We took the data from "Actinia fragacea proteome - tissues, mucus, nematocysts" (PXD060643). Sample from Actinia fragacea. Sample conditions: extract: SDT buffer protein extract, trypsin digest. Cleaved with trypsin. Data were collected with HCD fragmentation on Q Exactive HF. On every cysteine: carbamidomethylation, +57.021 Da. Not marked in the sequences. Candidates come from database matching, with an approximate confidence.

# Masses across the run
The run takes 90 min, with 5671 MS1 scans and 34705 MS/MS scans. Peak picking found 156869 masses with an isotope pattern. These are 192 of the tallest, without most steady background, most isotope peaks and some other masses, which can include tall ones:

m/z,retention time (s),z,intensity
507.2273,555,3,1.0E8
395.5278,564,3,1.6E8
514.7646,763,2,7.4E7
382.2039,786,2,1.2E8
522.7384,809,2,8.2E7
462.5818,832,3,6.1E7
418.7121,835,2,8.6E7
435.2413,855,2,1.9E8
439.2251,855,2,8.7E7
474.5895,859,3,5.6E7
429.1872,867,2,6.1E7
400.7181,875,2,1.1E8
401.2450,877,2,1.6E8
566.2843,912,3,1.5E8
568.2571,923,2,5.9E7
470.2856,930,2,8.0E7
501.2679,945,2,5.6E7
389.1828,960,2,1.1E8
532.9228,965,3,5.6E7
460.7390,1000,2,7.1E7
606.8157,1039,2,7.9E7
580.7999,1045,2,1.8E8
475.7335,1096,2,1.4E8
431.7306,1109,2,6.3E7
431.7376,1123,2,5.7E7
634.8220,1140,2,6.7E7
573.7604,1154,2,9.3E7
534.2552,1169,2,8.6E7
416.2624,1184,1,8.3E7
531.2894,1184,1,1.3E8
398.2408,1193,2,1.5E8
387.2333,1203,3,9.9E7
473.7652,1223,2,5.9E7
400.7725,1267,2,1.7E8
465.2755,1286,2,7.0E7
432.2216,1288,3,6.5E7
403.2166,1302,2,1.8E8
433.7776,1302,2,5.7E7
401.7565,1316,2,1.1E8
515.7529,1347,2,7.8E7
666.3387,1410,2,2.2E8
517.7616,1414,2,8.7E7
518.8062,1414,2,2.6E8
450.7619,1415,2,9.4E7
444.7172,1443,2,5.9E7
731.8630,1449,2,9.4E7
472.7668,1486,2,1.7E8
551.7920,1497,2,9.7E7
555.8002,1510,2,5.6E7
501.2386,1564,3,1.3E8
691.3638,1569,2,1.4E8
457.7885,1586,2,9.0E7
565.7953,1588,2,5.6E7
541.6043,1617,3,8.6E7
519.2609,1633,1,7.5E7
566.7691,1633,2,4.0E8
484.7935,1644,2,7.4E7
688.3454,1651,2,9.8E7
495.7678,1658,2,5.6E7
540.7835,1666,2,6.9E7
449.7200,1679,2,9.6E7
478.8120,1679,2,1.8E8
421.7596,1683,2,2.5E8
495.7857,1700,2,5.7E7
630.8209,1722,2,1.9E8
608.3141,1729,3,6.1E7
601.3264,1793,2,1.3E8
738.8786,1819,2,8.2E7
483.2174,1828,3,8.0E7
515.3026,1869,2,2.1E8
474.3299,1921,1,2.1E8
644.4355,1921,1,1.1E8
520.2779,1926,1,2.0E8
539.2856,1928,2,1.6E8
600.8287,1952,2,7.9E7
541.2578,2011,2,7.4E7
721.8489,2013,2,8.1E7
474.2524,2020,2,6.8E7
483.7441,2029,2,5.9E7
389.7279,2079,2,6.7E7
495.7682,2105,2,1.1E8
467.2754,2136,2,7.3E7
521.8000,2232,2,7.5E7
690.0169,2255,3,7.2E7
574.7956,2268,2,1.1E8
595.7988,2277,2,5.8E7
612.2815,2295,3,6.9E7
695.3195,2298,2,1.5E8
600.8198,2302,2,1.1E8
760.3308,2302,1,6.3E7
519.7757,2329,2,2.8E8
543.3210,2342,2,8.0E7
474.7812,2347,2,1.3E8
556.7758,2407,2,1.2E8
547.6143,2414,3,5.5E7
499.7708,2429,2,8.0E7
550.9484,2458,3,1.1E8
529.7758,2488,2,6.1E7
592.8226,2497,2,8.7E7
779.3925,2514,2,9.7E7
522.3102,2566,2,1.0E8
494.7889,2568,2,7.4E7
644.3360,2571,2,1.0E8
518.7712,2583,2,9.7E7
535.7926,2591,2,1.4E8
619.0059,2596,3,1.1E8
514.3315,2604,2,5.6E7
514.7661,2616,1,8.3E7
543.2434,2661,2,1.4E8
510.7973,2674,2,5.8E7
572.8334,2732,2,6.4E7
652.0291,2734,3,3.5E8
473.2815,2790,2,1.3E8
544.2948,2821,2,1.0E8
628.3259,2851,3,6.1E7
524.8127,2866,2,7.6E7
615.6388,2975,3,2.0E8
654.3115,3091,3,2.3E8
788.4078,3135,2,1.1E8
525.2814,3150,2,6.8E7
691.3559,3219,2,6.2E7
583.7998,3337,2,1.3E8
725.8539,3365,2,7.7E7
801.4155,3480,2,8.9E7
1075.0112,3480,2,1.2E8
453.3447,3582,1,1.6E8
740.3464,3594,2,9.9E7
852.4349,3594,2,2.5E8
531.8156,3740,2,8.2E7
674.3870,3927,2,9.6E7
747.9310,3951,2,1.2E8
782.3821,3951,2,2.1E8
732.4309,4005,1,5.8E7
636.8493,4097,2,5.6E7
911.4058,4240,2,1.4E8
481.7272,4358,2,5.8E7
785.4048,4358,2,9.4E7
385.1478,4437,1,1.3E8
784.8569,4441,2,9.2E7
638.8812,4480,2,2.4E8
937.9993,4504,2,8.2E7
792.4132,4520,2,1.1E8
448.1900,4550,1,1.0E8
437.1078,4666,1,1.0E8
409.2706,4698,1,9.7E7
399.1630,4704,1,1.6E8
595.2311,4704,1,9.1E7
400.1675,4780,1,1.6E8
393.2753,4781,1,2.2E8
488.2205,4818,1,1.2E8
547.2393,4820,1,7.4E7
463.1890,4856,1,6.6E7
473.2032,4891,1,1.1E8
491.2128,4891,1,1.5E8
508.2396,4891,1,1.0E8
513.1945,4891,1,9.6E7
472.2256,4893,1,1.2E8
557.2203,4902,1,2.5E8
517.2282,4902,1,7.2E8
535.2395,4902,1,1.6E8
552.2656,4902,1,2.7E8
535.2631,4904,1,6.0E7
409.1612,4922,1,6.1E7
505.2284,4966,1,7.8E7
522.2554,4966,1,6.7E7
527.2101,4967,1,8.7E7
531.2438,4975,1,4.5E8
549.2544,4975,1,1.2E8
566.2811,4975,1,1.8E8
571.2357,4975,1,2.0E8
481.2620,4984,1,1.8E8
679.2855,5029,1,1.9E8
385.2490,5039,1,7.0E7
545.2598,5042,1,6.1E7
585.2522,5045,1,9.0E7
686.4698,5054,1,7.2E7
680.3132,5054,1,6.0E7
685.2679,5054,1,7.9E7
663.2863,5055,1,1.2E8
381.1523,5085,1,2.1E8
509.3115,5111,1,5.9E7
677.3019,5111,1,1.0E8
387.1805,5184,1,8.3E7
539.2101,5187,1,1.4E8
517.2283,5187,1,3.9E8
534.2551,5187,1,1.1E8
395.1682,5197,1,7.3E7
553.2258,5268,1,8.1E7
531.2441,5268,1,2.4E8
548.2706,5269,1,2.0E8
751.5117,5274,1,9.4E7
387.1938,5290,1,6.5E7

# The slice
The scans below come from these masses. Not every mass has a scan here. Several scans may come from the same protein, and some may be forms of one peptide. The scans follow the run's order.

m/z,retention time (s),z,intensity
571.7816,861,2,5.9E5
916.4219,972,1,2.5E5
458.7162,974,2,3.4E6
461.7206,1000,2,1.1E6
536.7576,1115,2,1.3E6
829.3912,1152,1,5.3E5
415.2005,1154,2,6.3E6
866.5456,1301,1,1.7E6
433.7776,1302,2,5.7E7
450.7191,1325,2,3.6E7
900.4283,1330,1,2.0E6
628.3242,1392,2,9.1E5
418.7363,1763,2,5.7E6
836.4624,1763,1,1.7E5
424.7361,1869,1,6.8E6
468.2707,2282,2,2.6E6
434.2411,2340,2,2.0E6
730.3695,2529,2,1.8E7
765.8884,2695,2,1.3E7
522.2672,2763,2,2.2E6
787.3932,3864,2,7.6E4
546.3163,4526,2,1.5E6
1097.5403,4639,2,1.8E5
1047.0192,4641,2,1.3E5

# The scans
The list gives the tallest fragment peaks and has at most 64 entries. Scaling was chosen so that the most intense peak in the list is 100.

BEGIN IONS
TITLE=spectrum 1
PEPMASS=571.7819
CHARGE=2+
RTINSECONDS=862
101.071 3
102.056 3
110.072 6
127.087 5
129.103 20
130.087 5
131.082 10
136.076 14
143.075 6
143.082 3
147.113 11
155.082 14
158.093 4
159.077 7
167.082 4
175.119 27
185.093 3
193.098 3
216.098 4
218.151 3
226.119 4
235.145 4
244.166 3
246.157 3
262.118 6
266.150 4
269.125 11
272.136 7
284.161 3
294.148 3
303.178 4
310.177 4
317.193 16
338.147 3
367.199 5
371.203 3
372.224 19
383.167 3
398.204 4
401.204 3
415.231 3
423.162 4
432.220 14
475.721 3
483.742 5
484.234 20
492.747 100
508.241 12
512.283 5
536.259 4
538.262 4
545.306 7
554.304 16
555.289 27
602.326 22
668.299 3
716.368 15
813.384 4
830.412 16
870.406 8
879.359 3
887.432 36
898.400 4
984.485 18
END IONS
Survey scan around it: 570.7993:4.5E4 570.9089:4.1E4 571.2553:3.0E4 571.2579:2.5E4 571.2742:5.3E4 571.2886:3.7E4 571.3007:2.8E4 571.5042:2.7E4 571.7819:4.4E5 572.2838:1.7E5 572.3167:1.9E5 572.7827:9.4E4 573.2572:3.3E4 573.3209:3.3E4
Assignments: y1 +R at 175.119; y2 +A at 246.157; y3 +A at 317.193; y4 +D at 432.220; y5 +L at 545.306; y6 +G at 602.326; y7 +N at 716.368; y8 +N at 830.412; y9 +G at 887.432; y10 +P at 984.485; y10++ at 492.747; y11++ +S at 536.259; b2 +AS at 159.077; y1-NH3 at 158.093; y8-NH3 at 813.384; y9-NH3 at 870.406; y10-H2O++ at 483.742; y10-NH3++ at 484.234; a2 at 131.082; PG-CO internal at 127.087; AA internal at 143.082; PG internal at 155.082; SP-H2O internal at 167.082; SP internal at 185.093; PGN internal at 269.125; PGNN internal at 383.167
Best candidate: ASPGNNGLDAAR (0.99)
Protein: Acidic mammalian chitinase-like (LOC116305530, A0A6P8IZG9, Actinia tenebrosa)

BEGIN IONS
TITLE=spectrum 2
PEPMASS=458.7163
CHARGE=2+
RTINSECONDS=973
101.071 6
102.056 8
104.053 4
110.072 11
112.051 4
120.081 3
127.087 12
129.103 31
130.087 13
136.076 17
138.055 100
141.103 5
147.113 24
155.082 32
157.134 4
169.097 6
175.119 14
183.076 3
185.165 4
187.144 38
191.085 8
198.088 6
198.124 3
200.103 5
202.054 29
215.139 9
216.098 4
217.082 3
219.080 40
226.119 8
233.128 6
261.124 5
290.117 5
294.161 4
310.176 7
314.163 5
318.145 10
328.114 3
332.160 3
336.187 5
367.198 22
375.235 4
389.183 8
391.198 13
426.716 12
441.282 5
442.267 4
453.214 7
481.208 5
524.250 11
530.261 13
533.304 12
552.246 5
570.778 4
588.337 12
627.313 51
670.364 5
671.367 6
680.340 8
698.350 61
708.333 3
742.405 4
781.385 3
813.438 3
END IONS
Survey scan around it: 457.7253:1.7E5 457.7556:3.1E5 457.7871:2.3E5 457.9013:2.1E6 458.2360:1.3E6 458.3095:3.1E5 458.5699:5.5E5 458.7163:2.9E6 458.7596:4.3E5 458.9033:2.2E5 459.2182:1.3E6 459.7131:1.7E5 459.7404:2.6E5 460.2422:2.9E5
Assignments: y1 +K at 147.113; y2 +Y at 310.176; y3 +G at 367.198; y4 +Y at 530.261; y5 +P at 627.313; y5++ at 314.163; y6 +A at 698.350; b2 +AM[Oxidation] at 219.080; b3 +A at 290.117; y1-H2O at 129.103; y1-NH3 at 130.087; y7-CH4SO at 781.385; b2-CH4SO at 155.082; b3-CH4SO at 226.119; a2 at 191.085; p-CH4SO++ at 426.716; PYG internal at 318.145; APY internal at 332.160; APYG internal at 389.183; PYGY internal at 481.208; M immonium at 104.053; Y immonium at 136.076
Best candidate: AM[Oxidation]APYGYK (0.99)
Protein: Acidic mammalian chitinase-like (LOC116305530, A0A6P8IZG9, Actinia tenebrosa)

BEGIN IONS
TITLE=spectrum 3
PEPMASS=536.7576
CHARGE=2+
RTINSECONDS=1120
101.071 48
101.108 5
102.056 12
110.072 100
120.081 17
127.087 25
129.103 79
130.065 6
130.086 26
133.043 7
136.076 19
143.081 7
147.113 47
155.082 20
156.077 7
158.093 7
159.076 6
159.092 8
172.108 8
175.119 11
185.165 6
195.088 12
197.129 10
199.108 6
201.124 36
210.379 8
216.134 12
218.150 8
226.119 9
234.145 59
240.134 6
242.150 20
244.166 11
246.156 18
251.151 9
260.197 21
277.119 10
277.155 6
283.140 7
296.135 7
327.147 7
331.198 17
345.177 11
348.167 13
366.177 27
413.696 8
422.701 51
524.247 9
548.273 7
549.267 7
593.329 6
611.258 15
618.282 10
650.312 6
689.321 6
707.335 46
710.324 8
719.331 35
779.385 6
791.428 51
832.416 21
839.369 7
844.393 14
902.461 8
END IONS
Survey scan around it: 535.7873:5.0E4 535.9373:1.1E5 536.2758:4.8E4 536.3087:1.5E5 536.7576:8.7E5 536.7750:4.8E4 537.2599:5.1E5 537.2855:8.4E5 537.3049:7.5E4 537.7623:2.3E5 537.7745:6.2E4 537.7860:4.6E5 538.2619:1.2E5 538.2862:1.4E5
Assignments: y1 +K at 147.113; y2 +S at 234.145; y4 +WE at 549.267; y5 +T at 650.312; y6 +G at 707.335; y7 +H at 844.393; y7++ at 422.701; b3 +DLH at 366.177; b5 +GT at 524.247; b6 +W at 710.324; b7 +E at 839.369; y1-H2O at 129.103; y1-NH3 at 130.086; y2-H2O at 216.134; y3-H2O at 345.177; y6-H2O at 689.321; y7-H2O++ at 413.696; b3-H2O at 348.167; a2 at 201.124; GT internal at 159.076; HG internal at 195.088; LH internal at 251.151; HGT internal at 296.135; K immonium at 101.108; E immonium at 102.056; H immonium at 110.072; W immonium at 159.092
Best candidate: DLHGTWESK (0.99)
Protein: Acidic mammalian chitinase-like (LOC116305530, A0A6P8IZG9, Actinia tenebrosa)

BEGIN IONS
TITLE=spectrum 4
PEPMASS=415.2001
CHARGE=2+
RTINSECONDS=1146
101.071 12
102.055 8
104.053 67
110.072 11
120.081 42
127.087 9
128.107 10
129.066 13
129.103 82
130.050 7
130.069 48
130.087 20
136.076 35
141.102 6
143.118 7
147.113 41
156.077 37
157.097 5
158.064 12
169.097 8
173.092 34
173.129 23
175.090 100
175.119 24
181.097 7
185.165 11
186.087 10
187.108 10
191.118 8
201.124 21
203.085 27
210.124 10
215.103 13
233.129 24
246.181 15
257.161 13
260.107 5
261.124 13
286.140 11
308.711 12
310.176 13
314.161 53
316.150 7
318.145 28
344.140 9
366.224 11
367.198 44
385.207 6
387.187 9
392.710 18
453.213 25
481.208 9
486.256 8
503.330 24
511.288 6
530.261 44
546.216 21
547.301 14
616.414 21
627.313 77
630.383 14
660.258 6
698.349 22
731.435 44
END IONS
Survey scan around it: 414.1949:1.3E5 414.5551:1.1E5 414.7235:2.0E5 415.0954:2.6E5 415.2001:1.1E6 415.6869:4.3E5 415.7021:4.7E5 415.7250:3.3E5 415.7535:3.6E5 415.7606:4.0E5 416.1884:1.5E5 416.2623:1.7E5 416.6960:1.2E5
Relative to scan 2, this peptide measures about 87.03 Da lighter. Shared peaks include scan 2's y1, y2, y3, y4, y5, y5++ and y6. Shifted by that mass: scan 2's b3 to 203.085 (b2 here).
Assignments: y1 +K at 147.113; y2 +Y at 310.176; y3 +G at 367.198; y4 +Y at 530.261; y5 +P at 627.313; y5++ at 314.161; y6 +A at 698.349; b2 +MA at 203.085; y1-H2O at 129.103; y1-NH3 at 130.087; a2 at 175.090; PYG internal at 318.145; PYGY internal at 481.208; M immonium at 104.053; Y immonium at 136.076
Best candidate: MAPYGYK (0.99)
Protein: Acidic mammalian chitinase-like (LOC116305530, A0A6P8IZG9, Actinia tenebrosa)

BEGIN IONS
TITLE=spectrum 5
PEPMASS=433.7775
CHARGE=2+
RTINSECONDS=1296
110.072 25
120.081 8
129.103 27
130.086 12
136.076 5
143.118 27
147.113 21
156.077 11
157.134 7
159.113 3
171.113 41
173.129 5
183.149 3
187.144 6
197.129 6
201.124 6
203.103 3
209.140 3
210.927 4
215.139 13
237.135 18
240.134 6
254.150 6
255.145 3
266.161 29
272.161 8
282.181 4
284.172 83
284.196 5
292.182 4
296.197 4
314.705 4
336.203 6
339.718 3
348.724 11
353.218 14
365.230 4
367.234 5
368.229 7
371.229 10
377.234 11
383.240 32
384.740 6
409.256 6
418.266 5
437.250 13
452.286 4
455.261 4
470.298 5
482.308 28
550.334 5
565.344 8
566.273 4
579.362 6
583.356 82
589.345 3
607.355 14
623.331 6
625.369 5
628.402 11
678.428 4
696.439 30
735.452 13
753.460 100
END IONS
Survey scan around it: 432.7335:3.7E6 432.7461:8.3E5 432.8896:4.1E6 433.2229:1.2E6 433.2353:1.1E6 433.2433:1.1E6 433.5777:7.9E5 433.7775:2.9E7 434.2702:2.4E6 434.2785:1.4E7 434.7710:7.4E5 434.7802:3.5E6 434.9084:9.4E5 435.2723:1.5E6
Assignments: y1 +K at 147.113; y2 +H at 284.172; y3 +V at 383.240; y4 +V at 482.308; y5 +T at 583.356; y5++ at 292.182; y6 +L at 696.439; y6++ at 348.724; y7 +G at 753.460; y7++ at 377.234; b2 +LG at 171.113; b3 +L at 284.196; y1-H2O at 129.103; y1-NH3 at 130.086; y2-H2O at 266.161; y3-H2O at 365.230; y5-H2O at 565.344; y6-H2O at 678.428; y6-H2O++ at 339.718; y7-H2O at 735.452; y7-H2O++ at 368.229; b4-H2O at 367.234; a2 at 143.118; TV-CO internal at 173.129; LT-CO internal at 187.144; LT-H2O internal at 197.129; TV internal at 201.124; VH-CO internal at 209.140; LT internal at 215.139; VH internal at 237.135; GLT-H2O internal at 254.150; GLT internal at 272.161; VVH internal at 336.203; GLTV internal at 371.229; TVVH internal at 437.250; H immonium at 110.072
Best candidate: LGLTVVHK (0.99)
Protein: Acidic mammalian chitinase-like (LOC116305530, A0A6P8IZG9, Actinia tenebrosa)

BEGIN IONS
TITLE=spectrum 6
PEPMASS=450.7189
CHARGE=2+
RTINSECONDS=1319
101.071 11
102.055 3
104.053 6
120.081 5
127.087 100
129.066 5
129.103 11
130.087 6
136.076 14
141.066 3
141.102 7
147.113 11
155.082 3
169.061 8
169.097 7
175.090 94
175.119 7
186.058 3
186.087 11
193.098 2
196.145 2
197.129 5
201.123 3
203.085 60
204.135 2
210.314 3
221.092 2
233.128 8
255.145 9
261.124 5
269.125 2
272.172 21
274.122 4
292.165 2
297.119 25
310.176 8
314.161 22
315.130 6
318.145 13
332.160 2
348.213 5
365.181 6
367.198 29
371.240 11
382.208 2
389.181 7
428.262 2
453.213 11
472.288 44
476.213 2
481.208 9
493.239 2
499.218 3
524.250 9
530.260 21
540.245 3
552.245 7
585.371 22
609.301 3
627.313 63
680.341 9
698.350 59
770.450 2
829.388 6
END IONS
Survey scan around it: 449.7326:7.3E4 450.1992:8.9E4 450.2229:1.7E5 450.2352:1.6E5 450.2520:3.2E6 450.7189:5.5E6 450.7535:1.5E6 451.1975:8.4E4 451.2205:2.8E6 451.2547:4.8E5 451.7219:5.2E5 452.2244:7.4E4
Against scan 2, this peptide measures about 15.99 Da lighter. The peaks in common include scan 2's y1, y2, y3, y4, y5, y5++ and y6. Shifted by that mass: scan 2's b2 to 203.085, b3 to 274.122.
Assignments: y1 +K at 147.113; y2 +Y at 310.176; y3 +G at 367.198; y4 +Y at 530.260; y5 +P at 627.313; y5++ at 314.161; y6 +A at 698.350; y7 +M at 829.388; b2 +AM at 203.085; b3 +A at 274.122; y1-H2O at 129.103; y1-NH3 at 130.087; y2-H2O at 292.165; a2 at 175.090; AP-CO internal at 141.102; AP internal at 169.097; YG-CO internal at 193.098; YG internal at 221.092; PY-CO internal at 233.128; PY internal at 261.124; PYG internal at 318.145; APY internal at 332.160; APYG internal at 389.181; PYGY internal at 481.208; M immonium at 104.053; Y immonium at 136.076
Best candidate: AMAPYGYK (0.99)
Protein: Acidic mammalian chitinase-like (LOC116305530, A0A6P8IZG9, Actinia tenebrosa)
Likely interfering peptide: EGQITVPR, 2+, precursor 450.25. Ions: y1 at 175.119; y2 at 272.172; b3 at 315.130; y3 at 371.240; y4 at 472.288; y5 at 585.371; y7 at 770.450

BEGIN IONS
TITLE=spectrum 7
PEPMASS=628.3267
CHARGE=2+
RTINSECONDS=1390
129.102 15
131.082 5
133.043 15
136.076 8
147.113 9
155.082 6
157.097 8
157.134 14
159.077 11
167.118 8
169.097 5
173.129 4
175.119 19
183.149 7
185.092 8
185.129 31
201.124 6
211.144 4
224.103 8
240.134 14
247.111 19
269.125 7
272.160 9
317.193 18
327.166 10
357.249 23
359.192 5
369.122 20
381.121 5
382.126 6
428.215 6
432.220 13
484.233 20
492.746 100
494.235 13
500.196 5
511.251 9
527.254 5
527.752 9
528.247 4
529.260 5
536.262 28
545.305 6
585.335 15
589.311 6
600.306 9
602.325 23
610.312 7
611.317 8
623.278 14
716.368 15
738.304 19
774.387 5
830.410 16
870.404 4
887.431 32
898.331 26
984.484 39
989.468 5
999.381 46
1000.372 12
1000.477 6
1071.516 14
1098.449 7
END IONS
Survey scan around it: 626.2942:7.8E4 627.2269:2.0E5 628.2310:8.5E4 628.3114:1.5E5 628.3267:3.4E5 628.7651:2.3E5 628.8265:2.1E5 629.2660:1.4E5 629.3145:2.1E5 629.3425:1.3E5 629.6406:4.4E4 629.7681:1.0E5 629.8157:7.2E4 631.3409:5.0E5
Against scan 1, this peptide measures about 113.09 Da heavier. Shared peaks include that scan's y5, y6, y7, y8, y9, y10, y10++ and y11++. Moved by the same mass: that scan's b2 to 272.160 (b3 here).
Assignments: y1 +R at 175.119; y3 +AA at 317.193; y4 +D at 432.220; y5 +L at 545.305; y6 +G at 602.325; y7 +N at 716.368; y8 +N at 830.410; y9 +G at 887.431; y10 +P at 984.484; y10++ at 492.746; y11 +S at 1071.516; y11++ at 536.262; b2 +LA at 185.129; b3 +S at 272.160; y9-NH3 at 870.404; y10-NH3++ at 484.233; y11-H2O++ at 527.254; y11-NH3++ at 527.752; b2-H2O at 167.118; a2 at 157.134; AS-CO internal at 131.082; PG internal at 155.082; SP-CO internal at 157.097; AS internal at 159.077; SP internal at 185.092; PGN internal at 269.125
Best candidate: LASPGNNGLDAAR (0.99)
Protein: Acidic mammalian chitinase-like (LOC116305530, A0A6P8IZG9, Actinia tenebrosa)

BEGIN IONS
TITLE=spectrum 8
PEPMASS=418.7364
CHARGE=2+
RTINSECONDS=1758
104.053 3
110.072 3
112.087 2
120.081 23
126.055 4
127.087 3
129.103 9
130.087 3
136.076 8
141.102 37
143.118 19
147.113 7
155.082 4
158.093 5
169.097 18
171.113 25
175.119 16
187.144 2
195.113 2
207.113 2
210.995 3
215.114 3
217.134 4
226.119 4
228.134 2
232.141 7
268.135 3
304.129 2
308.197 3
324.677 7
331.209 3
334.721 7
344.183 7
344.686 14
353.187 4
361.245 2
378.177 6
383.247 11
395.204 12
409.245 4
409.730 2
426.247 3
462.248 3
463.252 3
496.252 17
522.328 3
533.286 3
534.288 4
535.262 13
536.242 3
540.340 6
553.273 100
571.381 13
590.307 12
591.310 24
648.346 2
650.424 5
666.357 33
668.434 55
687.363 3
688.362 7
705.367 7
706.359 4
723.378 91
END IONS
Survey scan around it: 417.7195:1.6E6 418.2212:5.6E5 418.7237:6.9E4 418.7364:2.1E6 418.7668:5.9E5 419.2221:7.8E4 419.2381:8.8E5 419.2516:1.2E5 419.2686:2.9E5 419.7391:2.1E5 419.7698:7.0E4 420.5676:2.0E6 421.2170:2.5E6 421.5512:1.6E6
Assignments: y1 +R at 175.119; y2 +G at 232.141; y3 +Y at 395.204; y4 +T at 496.252; y5 +G at 553.273; y6 +L at 666.357; y7 +G at 723.378; b2 +LG at 171.113; y1-NH3 at 158.093; y2-NH3 at 215.114; y3-NH3 at 378.177; y5-H2O at 535.262; y5-NH3 at 536.242; y5-H2O++ at 268.135; y6-H2O at 648.346; y6-H2O++ at 324.677; y7-H2O at 705.367; y7-NH3 at 706.359; y7-H2O++ at 353.187; a2 at 143.118; p-H2O++ at 409.730; GLG internal at 228.134; R-NH3 immonium at 112.087; Y immonium at 136.076
Best candidate: LGLGTYGR (0.99)
Protein: Acidic mammalian chitinase-like (LOC116305530, A0A6P8IZG9, Actinia tenebrosa)

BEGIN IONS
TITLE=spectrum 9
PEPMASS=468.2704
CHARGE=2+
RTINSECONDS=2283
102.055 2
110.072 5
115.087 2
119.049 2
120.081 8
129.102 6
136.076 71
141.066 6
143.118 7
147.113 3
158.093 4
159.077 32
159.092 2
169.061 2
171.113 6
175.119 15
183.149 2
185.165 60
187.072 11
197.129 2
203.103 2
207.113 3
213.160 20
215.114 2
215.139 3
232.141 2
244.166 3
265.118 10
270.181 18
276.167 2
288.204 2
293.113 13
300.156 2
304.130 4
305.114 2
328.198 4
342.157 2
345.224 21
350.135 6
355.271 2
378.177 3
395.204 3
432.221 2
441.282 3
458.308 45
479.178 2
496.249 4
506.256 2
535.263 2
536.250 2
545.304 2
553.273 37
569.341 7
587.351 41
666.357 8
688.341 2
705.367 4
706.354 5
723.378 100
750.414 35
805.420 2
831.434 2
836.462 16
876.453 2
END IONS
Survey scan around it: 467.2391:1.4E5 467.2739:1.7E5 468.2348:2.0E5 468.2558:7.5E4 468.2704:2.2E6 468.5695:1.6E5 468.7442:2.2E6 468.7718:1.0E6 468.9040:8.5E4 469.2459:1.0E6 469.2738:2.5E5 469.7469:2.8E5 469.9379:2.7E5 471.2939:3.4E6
Against scan 8, the neutral mass is about 99.07 Da heavier. Shared peaks include that scan's y1, y2, y3, y4, y5, y6 and y7. Shifted by that mass: that scan's b2 to 270.181 (b3 here).
Assignments: y1 +R at 175.119; y2 +G at 232.141; y3 +Y at 395.204; y4 +T at 496.249; y5 +G at 553.273; y6 +L at 666.357; y7 +G at 723.378; y8 +L at 836.462; b2 +VL at 213.160; b3 +G at 270.181; y1-NH3 at 158.093; y2-NH3 at 215.114; y3-NH3 at 378.177; y5-H2O at 535.263; y5-NH3 at 536.250; y7-H2O at 705.367; y7-NH3 at 706.354; a2 at 185.165; GT-H2O internal at 141.066; LG-CO internal at 143.118; GT internal at 159.077; LG internal at 171.113; TY internal at 265.118; Y immonium at 136.076
Best candidate: VLGLGTYGR (0.99)
Protein: Acidic mammalian chitinase-like (LOC116305530, A0A6P8IZG9, Actinia tenebrosa)

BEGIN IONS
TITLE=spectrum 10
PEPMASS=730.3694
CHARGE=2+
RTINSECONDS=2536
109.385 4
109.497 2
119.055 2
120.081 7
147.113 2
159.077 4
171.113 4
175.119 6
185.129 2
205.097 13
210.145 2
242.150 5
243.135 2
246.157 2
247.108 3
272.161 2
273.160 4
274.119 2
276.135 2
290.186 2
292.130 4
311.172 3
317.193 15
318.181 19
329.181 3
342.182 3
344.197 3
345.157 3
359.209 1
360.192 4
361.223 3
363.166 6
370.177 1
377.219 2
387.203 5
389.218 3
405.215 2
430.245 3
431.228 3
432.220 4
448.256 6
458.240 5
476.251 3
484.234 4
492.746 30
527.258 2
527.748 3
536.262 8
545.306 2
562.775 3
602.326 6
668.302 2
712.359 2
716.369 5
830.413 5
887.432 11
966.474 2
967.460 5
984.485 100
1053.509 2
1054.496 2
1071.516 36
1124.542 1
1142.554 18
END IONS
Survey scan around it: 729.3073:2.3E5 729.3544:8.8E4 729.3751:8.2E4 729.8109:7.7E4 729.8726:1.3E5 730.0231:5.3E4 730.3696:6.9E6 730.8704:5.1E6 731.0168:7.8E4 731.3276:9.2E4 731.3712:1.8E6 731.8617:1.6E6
Against scan 7, the neutral mass is about 204.09 Da heavier. The peaks in common include that scan's y6, y7, y8, y9, y10, y10++, y11 and y11++. Moved by the same mass: scan 7's b2 to 389.218 (b4 here), b3 to 476.251 (b5 here).
Assignments: y1 +R at 175.119; y2 +A at 246.157; y3 +A at 317.193; y4 +D at 432.220; y5 +L at 545.306; y6 +G at 602.326; y7 +N at 716.369; y8 +N at 830.413; y9 +G at 887.432; y10 +P at 984.485; y10++ at 492.746; y11 +S at 1071.516; y11++ at 536.262; y12 +A at 1142.554; b2 +FG at 205.097; b3 +L at 318.181; b4 +A at 389.218; b5 +S at 476.251; y10-H2O at 966.474; y10-NH3 at 967.460; y10-NH3++ at 484.234; y11-H2O at 1053.509; y11-NH3 at 1054.496; y11-H2O++ at 527.258; y11-NH3++ at 527.748; y12-H2O at 1124.542; y12-H2O++ at 562.775; b5-H2O at 458.240; a3 at 290.186; a4 at 361.223; a5 at 448.256; AS internal at 159.077; GL internal at 171.113; LA internal at 185.129; GLA internal at 242.150; LAS internal at 272.161; GLAS internal at 329.181; F immonium at 120.081
Best candidate: FGLASPGNNGLDAAR (0.99)
Protein: Acidic mammalian chitinase-like (LOC116305530, A0A6P8IZG9, Actinia tenebrosa)

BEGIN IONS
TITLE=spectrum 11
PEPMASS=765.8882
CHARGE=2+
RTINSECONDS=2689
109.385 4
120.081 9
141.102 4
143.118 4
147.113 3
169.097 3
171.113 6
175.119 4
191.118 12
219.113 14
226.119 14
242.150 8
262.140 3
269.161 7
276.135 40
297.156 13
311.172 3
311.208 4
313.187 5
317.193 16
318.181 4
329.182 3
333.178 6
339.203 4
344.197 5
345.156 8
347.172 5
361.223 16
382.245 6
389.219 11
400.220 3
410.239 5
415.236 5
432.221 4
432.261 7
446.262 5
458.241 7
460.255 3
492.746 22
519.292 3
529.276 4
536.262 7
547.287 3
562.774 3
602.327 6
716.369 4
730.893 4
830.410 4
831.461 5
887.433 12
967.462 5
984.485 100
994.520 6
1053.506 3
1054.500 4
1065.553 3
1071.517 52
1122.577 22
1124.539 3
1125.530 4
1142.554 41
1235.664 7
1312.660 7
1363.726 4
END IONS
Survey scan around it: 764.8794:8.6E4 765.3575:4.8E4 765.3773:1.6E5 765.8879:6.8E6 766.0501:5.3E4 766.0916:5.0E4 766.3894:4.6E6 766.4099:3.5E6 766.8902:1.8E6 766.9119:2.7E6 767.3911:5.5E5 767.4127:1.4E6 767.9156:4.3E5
Relative to scan 10, the neutral mass is about 71.04 Da heavier. The peaks in common include scan 10's y7, y8, y9, y10, y10++, y11, y11++ and y12. Shifted by that mass: that scan's b2 to 276.135 (b3 here), b3 to 389.219 (b4 here), b4 to 460.255 (b5 here), b5 to 547.287 (b6 here).
Assignments: y1 +R at 175.119; y3 +AA at 317.193; y4 +D at 432.221; y6 +GL at 602.327; y7 +N at 716.369; y8 +N at 830.410; y9 +G at 887.433; y10 +P at 984.485; y10++ at 492.746; y11 +S at 1071.517; y11++ at 536.262; y12 +A at 1142.554; y14 +GL at 1312.660; b2 +AF at 219.113; b3 +G at 276.135; b4 +L at 389.219; b5 +A at 460.255; b6 +S at 547.287; y10-NH3 at 967.462; y11-H2O at 1053.506; y11-NH3 at 1054.500; y12-H2O at 1124.539; y12-NH3 at 1125.530; y12-H2O++ at 562.774; b6-H2O at 529.276; a2 at 191.118; a4 at 361.223; a5 at 432.261; a6 at 519.292; GL-CO internal at 143.118; GL internal at 171.113; GLA internal at 242.150; FGL internal at 318.181; GLAS internal at 329.182; F immonium at 120.081
Best candidate: AFGLASPGNNGLDAAR (0.99)
Protein: Acidic mammalian chitinase-like (LOC116305530, A0A6P8IZG9, Actinia tenebrosa)
Likely interfering peptide: APGAIGAYSQAVIADK, 2+, precursor 766.41. Ions: y1 at 147.113; b2 at 169.097; b3 at 226.119; y2 at 262.140; b4 at 297.156; y3 at 333.178; b5 at 410.239; y4 at 446.262; y8 at 831.461; y9 at 994.520; y10 at 1065.553; y11 at 1122.577; y12 at 1235.664; y14 at 1363.726

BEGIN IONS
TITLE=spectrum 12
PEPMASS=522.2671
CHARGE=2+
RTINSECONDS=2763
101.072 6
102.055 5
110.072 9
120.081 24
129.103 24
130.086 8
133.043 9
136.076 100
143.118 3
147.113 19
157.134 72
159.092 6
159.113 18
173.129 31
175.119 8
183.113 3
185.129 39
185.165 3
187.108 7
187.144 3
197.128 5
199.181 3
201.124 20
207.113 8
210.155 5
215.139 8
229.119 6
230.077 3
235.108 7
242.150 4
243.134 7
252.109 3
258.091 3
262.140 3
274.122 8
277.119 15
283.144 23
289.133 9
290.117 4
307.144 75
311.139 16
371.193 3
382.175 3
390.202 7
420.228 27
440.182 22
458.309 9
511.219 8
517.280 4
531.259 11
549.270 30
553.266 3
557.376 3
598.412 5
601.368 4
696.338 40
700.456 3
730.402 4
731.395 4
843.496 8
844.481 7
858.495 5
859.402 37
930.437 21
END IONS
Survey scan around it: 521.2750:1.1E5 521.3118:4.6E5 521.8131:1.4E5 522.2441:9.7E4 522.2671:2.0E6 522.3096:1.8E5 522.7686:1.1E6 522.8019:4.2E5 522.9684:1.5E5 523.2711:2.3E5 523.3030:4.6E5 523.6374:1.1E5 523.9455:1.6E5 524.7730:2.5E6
Assignments: y1 +K at 147.113; y2 +C at 307.144; y3 +I at 420.228; y4 +E at 549.270; y5 +F at 696.338; y6 +Y at 859.402; y7 +A at 930.437; b2 +LA at 185.129; y1-H2O at 129.103; y1-NH3 at 130.086; y2-H2O at 289.133; y2-NH3 at 290.117; y4-H2O at 531.259; a2 at 157.134; AY-CO internal at 207.113; EI-CO internal at 215.139; AY internal at 235.108; EI internal at 243.134; IC internal at 274.122; FE internal at 277.119; YF-CO internal at 283.144; YF internal at 311.139; AYF internal at 382.175; FEI internal at 390.202; YFE internal at 440.182; AYFE internal at 511.219; YFEI internal at 553.266; E immonium at 102.055; F immonium at 120.081; C(cam) immonium at 133.043; Y immonium at 136.076
Best candidate: LAYFEICK (0.99)
Protein: Acidic mammalian chitinase-like (LOC116305530, A0A6P8IZG9, Actinia tenebrosa)

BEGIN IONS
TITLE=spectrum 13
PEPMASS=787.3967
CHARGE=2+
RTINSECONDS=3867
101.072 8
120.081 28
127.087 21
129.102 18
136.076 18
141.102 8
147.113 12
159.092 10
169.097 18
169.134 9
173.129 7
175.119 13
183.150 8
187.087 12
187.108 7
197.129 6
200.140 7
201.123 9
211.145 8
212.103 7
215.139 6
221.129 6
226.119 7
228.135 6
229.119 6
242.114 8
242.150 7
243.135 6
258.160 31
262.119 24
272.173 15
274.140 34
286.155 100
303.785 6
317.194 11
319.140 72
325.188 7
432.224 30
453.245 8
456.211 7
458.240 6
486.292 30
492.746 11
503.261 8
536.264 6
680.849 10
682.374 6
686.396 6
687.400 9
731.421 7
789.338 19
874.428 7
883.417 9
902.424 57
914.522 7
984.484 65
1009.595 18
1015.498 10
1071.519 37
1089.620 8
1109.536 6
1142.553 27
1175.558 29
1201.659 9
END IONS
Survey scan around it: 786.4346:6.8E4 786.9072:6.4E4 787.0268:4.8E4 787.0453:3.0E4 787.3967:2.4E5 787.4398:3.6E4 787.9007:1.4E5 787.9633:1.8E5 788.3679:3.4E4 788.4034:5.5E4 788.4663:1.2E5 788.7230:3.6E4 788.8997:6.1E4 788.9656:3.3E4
Compared with scan 11, this peptide measures about 43.02 Da heavier. The peaks in common include scan 11's y1, y3, y10, y10++, y11 and y11++. Shifted by that mass: scan 11's b4 to 432.224, b5 to 503.261.
Assignments: y1 +R at 175.119; y3 +AA at 317.194; y10 at 984.484; y10++ at 492.746; y11 +S at 1071.519; y11++ at 536.264; b2 +[Carbamyl]-AF at 262.119; b3 +G at 319.140; b4 +L at 432.224; b5 +A at 503.261; b12 at 1142.553; SPG internal at 242.114; GLA internal at 242.150; F immonium at 120.081
Best candidate: [Carbamyl]-AFGLASPGNNGLDAAR (0.80)
Protein: Acidic mammalian chitinase-like (LOC116305530, A0A6P8IZG9, Actinia tenebrosa), if the peptide is right

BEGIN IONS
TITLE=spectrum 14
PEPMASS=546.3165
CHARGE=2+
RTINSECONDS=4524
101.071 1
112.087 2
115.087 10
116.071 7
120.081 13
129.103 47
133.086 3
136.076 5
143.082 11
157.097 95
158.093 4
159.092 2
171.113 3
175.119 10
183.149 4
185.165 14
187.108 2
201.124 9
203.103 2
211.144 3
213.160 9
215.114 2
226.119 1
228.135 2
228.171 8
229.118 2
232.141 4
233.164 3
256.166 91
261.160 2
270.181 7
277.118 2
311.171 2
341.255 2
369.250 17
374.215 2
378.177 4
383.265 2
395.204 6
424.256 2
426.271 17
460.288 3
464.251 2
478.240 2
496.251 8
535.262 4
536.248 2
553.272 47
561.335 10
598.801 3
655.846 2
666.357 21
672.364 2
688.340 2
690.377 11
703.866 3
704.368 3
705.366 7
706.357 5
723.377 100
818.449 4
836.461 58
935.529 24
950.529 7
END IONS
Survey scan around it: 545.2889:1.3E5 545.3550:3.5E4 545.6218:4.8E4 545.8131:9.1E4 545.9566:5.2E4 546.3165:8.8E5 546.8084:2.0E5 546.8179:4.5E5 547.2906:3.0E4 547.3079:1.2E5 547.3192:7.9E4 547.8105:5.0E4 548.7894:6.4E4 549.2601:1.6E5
Against scan 9, the neutral mass is about 156.09 Da heavier. The peaks in common include scan 9's y1, y2, y3, y4, y5, y6, y7 and y8. Moved by the same mass: scan 9's b2 to 369.250 (b3 here), b3 to 426.271 (b4 here).
Assignments: y1 +R at 175.119; y2 +G at 232.141; y3 +Y at 395.204; y4 +T at 496.251; y5 +G at 553.272; y6 +L at 666.357; y7 +G at 723.377; y8 +L at 836.461; y9 +V at 935.529; b1 +[Carbamyl]-I at 157.097; b2 +V at 256.166; b3 +L at 369.250; b4 +G at 426.271; y1-NH3 at 158.093; y2-NH3 at 215.114; y3-NH3 at 378.177; y4-H2O at 478.240; y5-H2O at 535.262; y5-NH3 at 536.248; y7-H2O at 705.366; y7-NH3 at 706.357; y8-H2O at 818.449; a1 at 129.103; a2 at 228.171; a3 at 341.255; LG internal at 171.113; VL-CO internal at 185.165; VL internal at 213.160; GLG internal at 228.135; VLG internal at 270.181; VLGL internal at 383.265; R-NH3 immonium at 112.087; Y immonium at 136.076
Best candidate: [Carbamyl]-IVLGLGTYGR (0.90)
Protein: Acidic mammalian chitinase-like (LOC116305530, A0A6P8IZG9, Actinia tenebrosa)

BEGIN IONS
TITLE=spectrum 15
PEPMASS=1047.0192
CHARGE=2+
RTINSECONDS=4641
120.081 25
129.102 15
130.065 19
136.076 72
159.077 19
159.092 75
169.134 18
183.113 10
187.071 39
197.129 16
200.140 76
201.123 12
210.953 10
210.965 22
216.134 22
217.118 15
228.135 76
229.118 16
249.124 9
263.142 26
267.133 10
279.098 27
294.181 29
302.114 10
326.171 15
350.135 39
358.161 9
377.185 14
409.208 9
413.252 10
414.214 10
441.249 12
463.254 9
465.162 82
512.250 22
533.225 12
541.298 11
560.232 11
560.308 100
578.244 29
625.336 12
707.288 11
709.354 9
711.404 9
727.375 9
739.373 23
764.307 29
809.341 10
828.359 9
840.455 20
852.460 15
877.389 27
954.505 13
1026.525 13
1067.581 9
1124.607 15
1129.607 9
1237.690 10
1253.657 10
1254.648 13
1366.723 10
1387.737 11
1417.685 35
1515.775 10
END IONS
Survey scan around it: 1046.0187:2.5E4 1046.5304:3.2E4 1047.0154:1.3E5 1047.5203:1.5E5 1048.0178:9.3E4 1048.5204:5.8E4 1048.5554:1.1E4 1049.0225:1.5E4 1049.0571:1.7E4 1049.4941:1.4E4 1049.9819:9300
Assignments: y2 +IM at 263.142; y3 +N at 377.185; y9 at 1129.607; y13 at 1515.775; b2 +DA at 187.071; b3 +Y at 350.135; b4 +D at 465.162; b5 +I at 578.244; b6 +E at 707.288; b7 +G at 764.307; b8 +I at 877.389; b13 at 1417.685; b5-H2O at 560.232; a2 at 159.077; PLD internal at 326.171; DIE internal at 358.161; WIN internal at 414.214; PLDW internal at 512.250; PLDWI internal at 625.336; PLDWIN internal at 739.373; Y immonium at 136.076; W immonium at 159.092
Best candidate: DAYDIEGISKPLDWINIM (0.99)
Protein: Acidic mammalian chitinase-like (LOC116305530, A0A6P8IZG9, Actinia tenebrosa)

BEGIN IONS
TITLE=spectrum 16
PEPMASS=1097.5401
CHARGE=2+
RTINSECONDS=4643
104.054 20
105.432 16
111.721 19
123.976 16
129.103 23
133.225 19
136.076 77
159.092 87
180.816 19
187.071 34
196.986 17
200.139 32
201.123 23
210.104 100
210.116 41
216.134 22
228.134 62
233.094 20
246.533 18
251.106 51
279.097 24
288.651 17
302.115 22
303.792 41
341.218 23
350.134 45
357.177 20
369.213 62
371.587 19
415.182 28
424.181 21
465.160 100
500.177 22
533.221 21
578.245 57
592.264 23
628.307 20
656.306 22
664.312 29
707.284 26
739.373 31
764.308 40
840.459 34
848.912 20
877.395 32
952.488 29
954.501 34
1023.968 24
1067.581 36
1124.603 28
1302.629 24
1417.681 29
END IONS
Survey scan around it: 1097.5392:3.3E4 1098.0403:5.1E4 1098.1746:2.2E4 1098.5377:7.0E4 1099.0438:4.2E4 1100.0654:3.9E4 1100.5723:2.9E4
Against scan 15, the neutral mass is about 101.04 Da heavier. Recurring here: that scan's b2, b3, b4, b5, b6, b7, b8 and b13.
Assignments: y2 +MT at 251.106; b2 +DA at 187.071; b3 +Y at 350.134; b4 +D at 465.160; b5 +I at 578.245; b6 +E at 707.284; b7 +G at 764.308; b8 +I at 877.395; b13 at 1417.681; y2-H2O at 233.094; INI internal at 341.218; DIEG internal at 415.182; PLDWIN internal at 739.373; M immonium at 104.054; Y immonium at 136.076; W immonium at 159.092
Best candidate: DAYDIEGISKPLDWINIMT (0.99)
Protein: Acidic mammalian chitinase-like (LOC116305530, A0A6P8IZG9, Actinia tenebrosa)

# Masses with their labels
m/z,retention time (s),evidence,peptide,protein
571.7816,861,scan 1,ASPGNNGLDAAR,Acidic mammalian chitinase-like (A0A6P8IZG9)
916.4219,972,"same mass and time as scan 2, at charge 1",AM[Oxidation]APYGYK,Acidic mammalian chitinase-like (A0A6P8IZG9)
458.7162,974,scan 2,AM[Oxidation]APYGYK,Acidic mammalian chitinase-like (A0A6P8IZG9)
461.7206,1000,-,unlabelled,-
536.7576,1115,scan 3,DLHGTWESK,Acidic mammalian chitinase-like (A0A6P8IZG9)
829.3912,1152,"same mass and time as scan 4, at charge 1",MAPYGYK,Acidic mammalian chitinase-like (A0A6P8IZG9)
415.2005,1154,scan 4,MAPYGYK,Acidic mammalian chitinase-like (A0A6P8IZG9)
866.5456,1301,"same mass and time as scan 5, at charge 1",LGLTVVHK,Acidic mammalian chitinase-like (A0A6P8IZG9)
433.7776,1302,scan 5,LGLTVVHK,Acidic mammalian chitinase-like (A0A6P8IZG9)
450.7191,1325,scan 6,AMAPYGYK,Acidic mammalian chitinase-like (A0A6P8IZG9)
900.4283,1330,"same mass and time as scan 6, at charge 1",AMAPYGYK,Acidic mammalian chitinase-like (A0A6P8IZG9)
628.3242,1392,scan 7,LASPGNNGLDAAR,Acidic mammalian chitinase-like (A0A6P8IZG9)
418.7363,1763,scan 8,LGLGTYGR,Acidic mammalian chitinase-like (A0A6P8IZG9)
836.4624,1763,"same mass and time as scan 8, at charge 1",LGLGTYGR,Acidic mammalian chitinase-like (A0A6P8IZG9)
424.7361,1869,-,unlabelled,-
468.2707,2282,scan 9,VLGLGTYGR,Acidic mammalian chitinase-like (A0A6P8IZG9)
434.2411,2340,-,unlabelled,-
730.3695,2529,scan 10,FGLASPGNNGLDAAR,Acidic mammalian chitinase-like (A0A6P8IZG9)
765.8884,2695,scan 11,AFGLASPGNNGLDAAR,Acidic mammalian chitinase-like (A0A6P8IZG9)
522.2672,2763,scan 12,LAYFEICK,Acidic mammalian chitinase-like (A0A6P8IZG9)
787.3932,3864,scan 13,[Carbamyl]-AFGLASPGNNGLDAAR (uncertain),"Acidic mammalian chitinase-like (A0A6P8IZG9), if the peptide is right"
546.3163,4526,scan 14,[Carbamyl]-IVLGLGTYGR,Acidic mammalian chitinase-like (A0A6P8IZG9)
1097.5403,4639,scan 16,DAYDIEGISKPLDWINIMT,Acidic mammalian chitinase-like (A0A6P8IZG9)
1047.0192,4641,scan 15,DAYDIEGISKPLDWINIM,Acidic mammalian chitinase-like (A0A6P8IZG9)

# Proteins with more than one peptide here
- Scans 1, 2, 3, 4, 5, 6, 7, 8, 9, 10, 11, 12, 14, 15 and 16: 14 peptides of Acidic mammalian chitinase-like (LOC116305530, A0A6P8IZG9, Actinia tenebrosa). These scans cover residues 196-214, 216-224, 268-293, 310-325 and 328-335 of its 757 residues. Scan 13 may belong here too.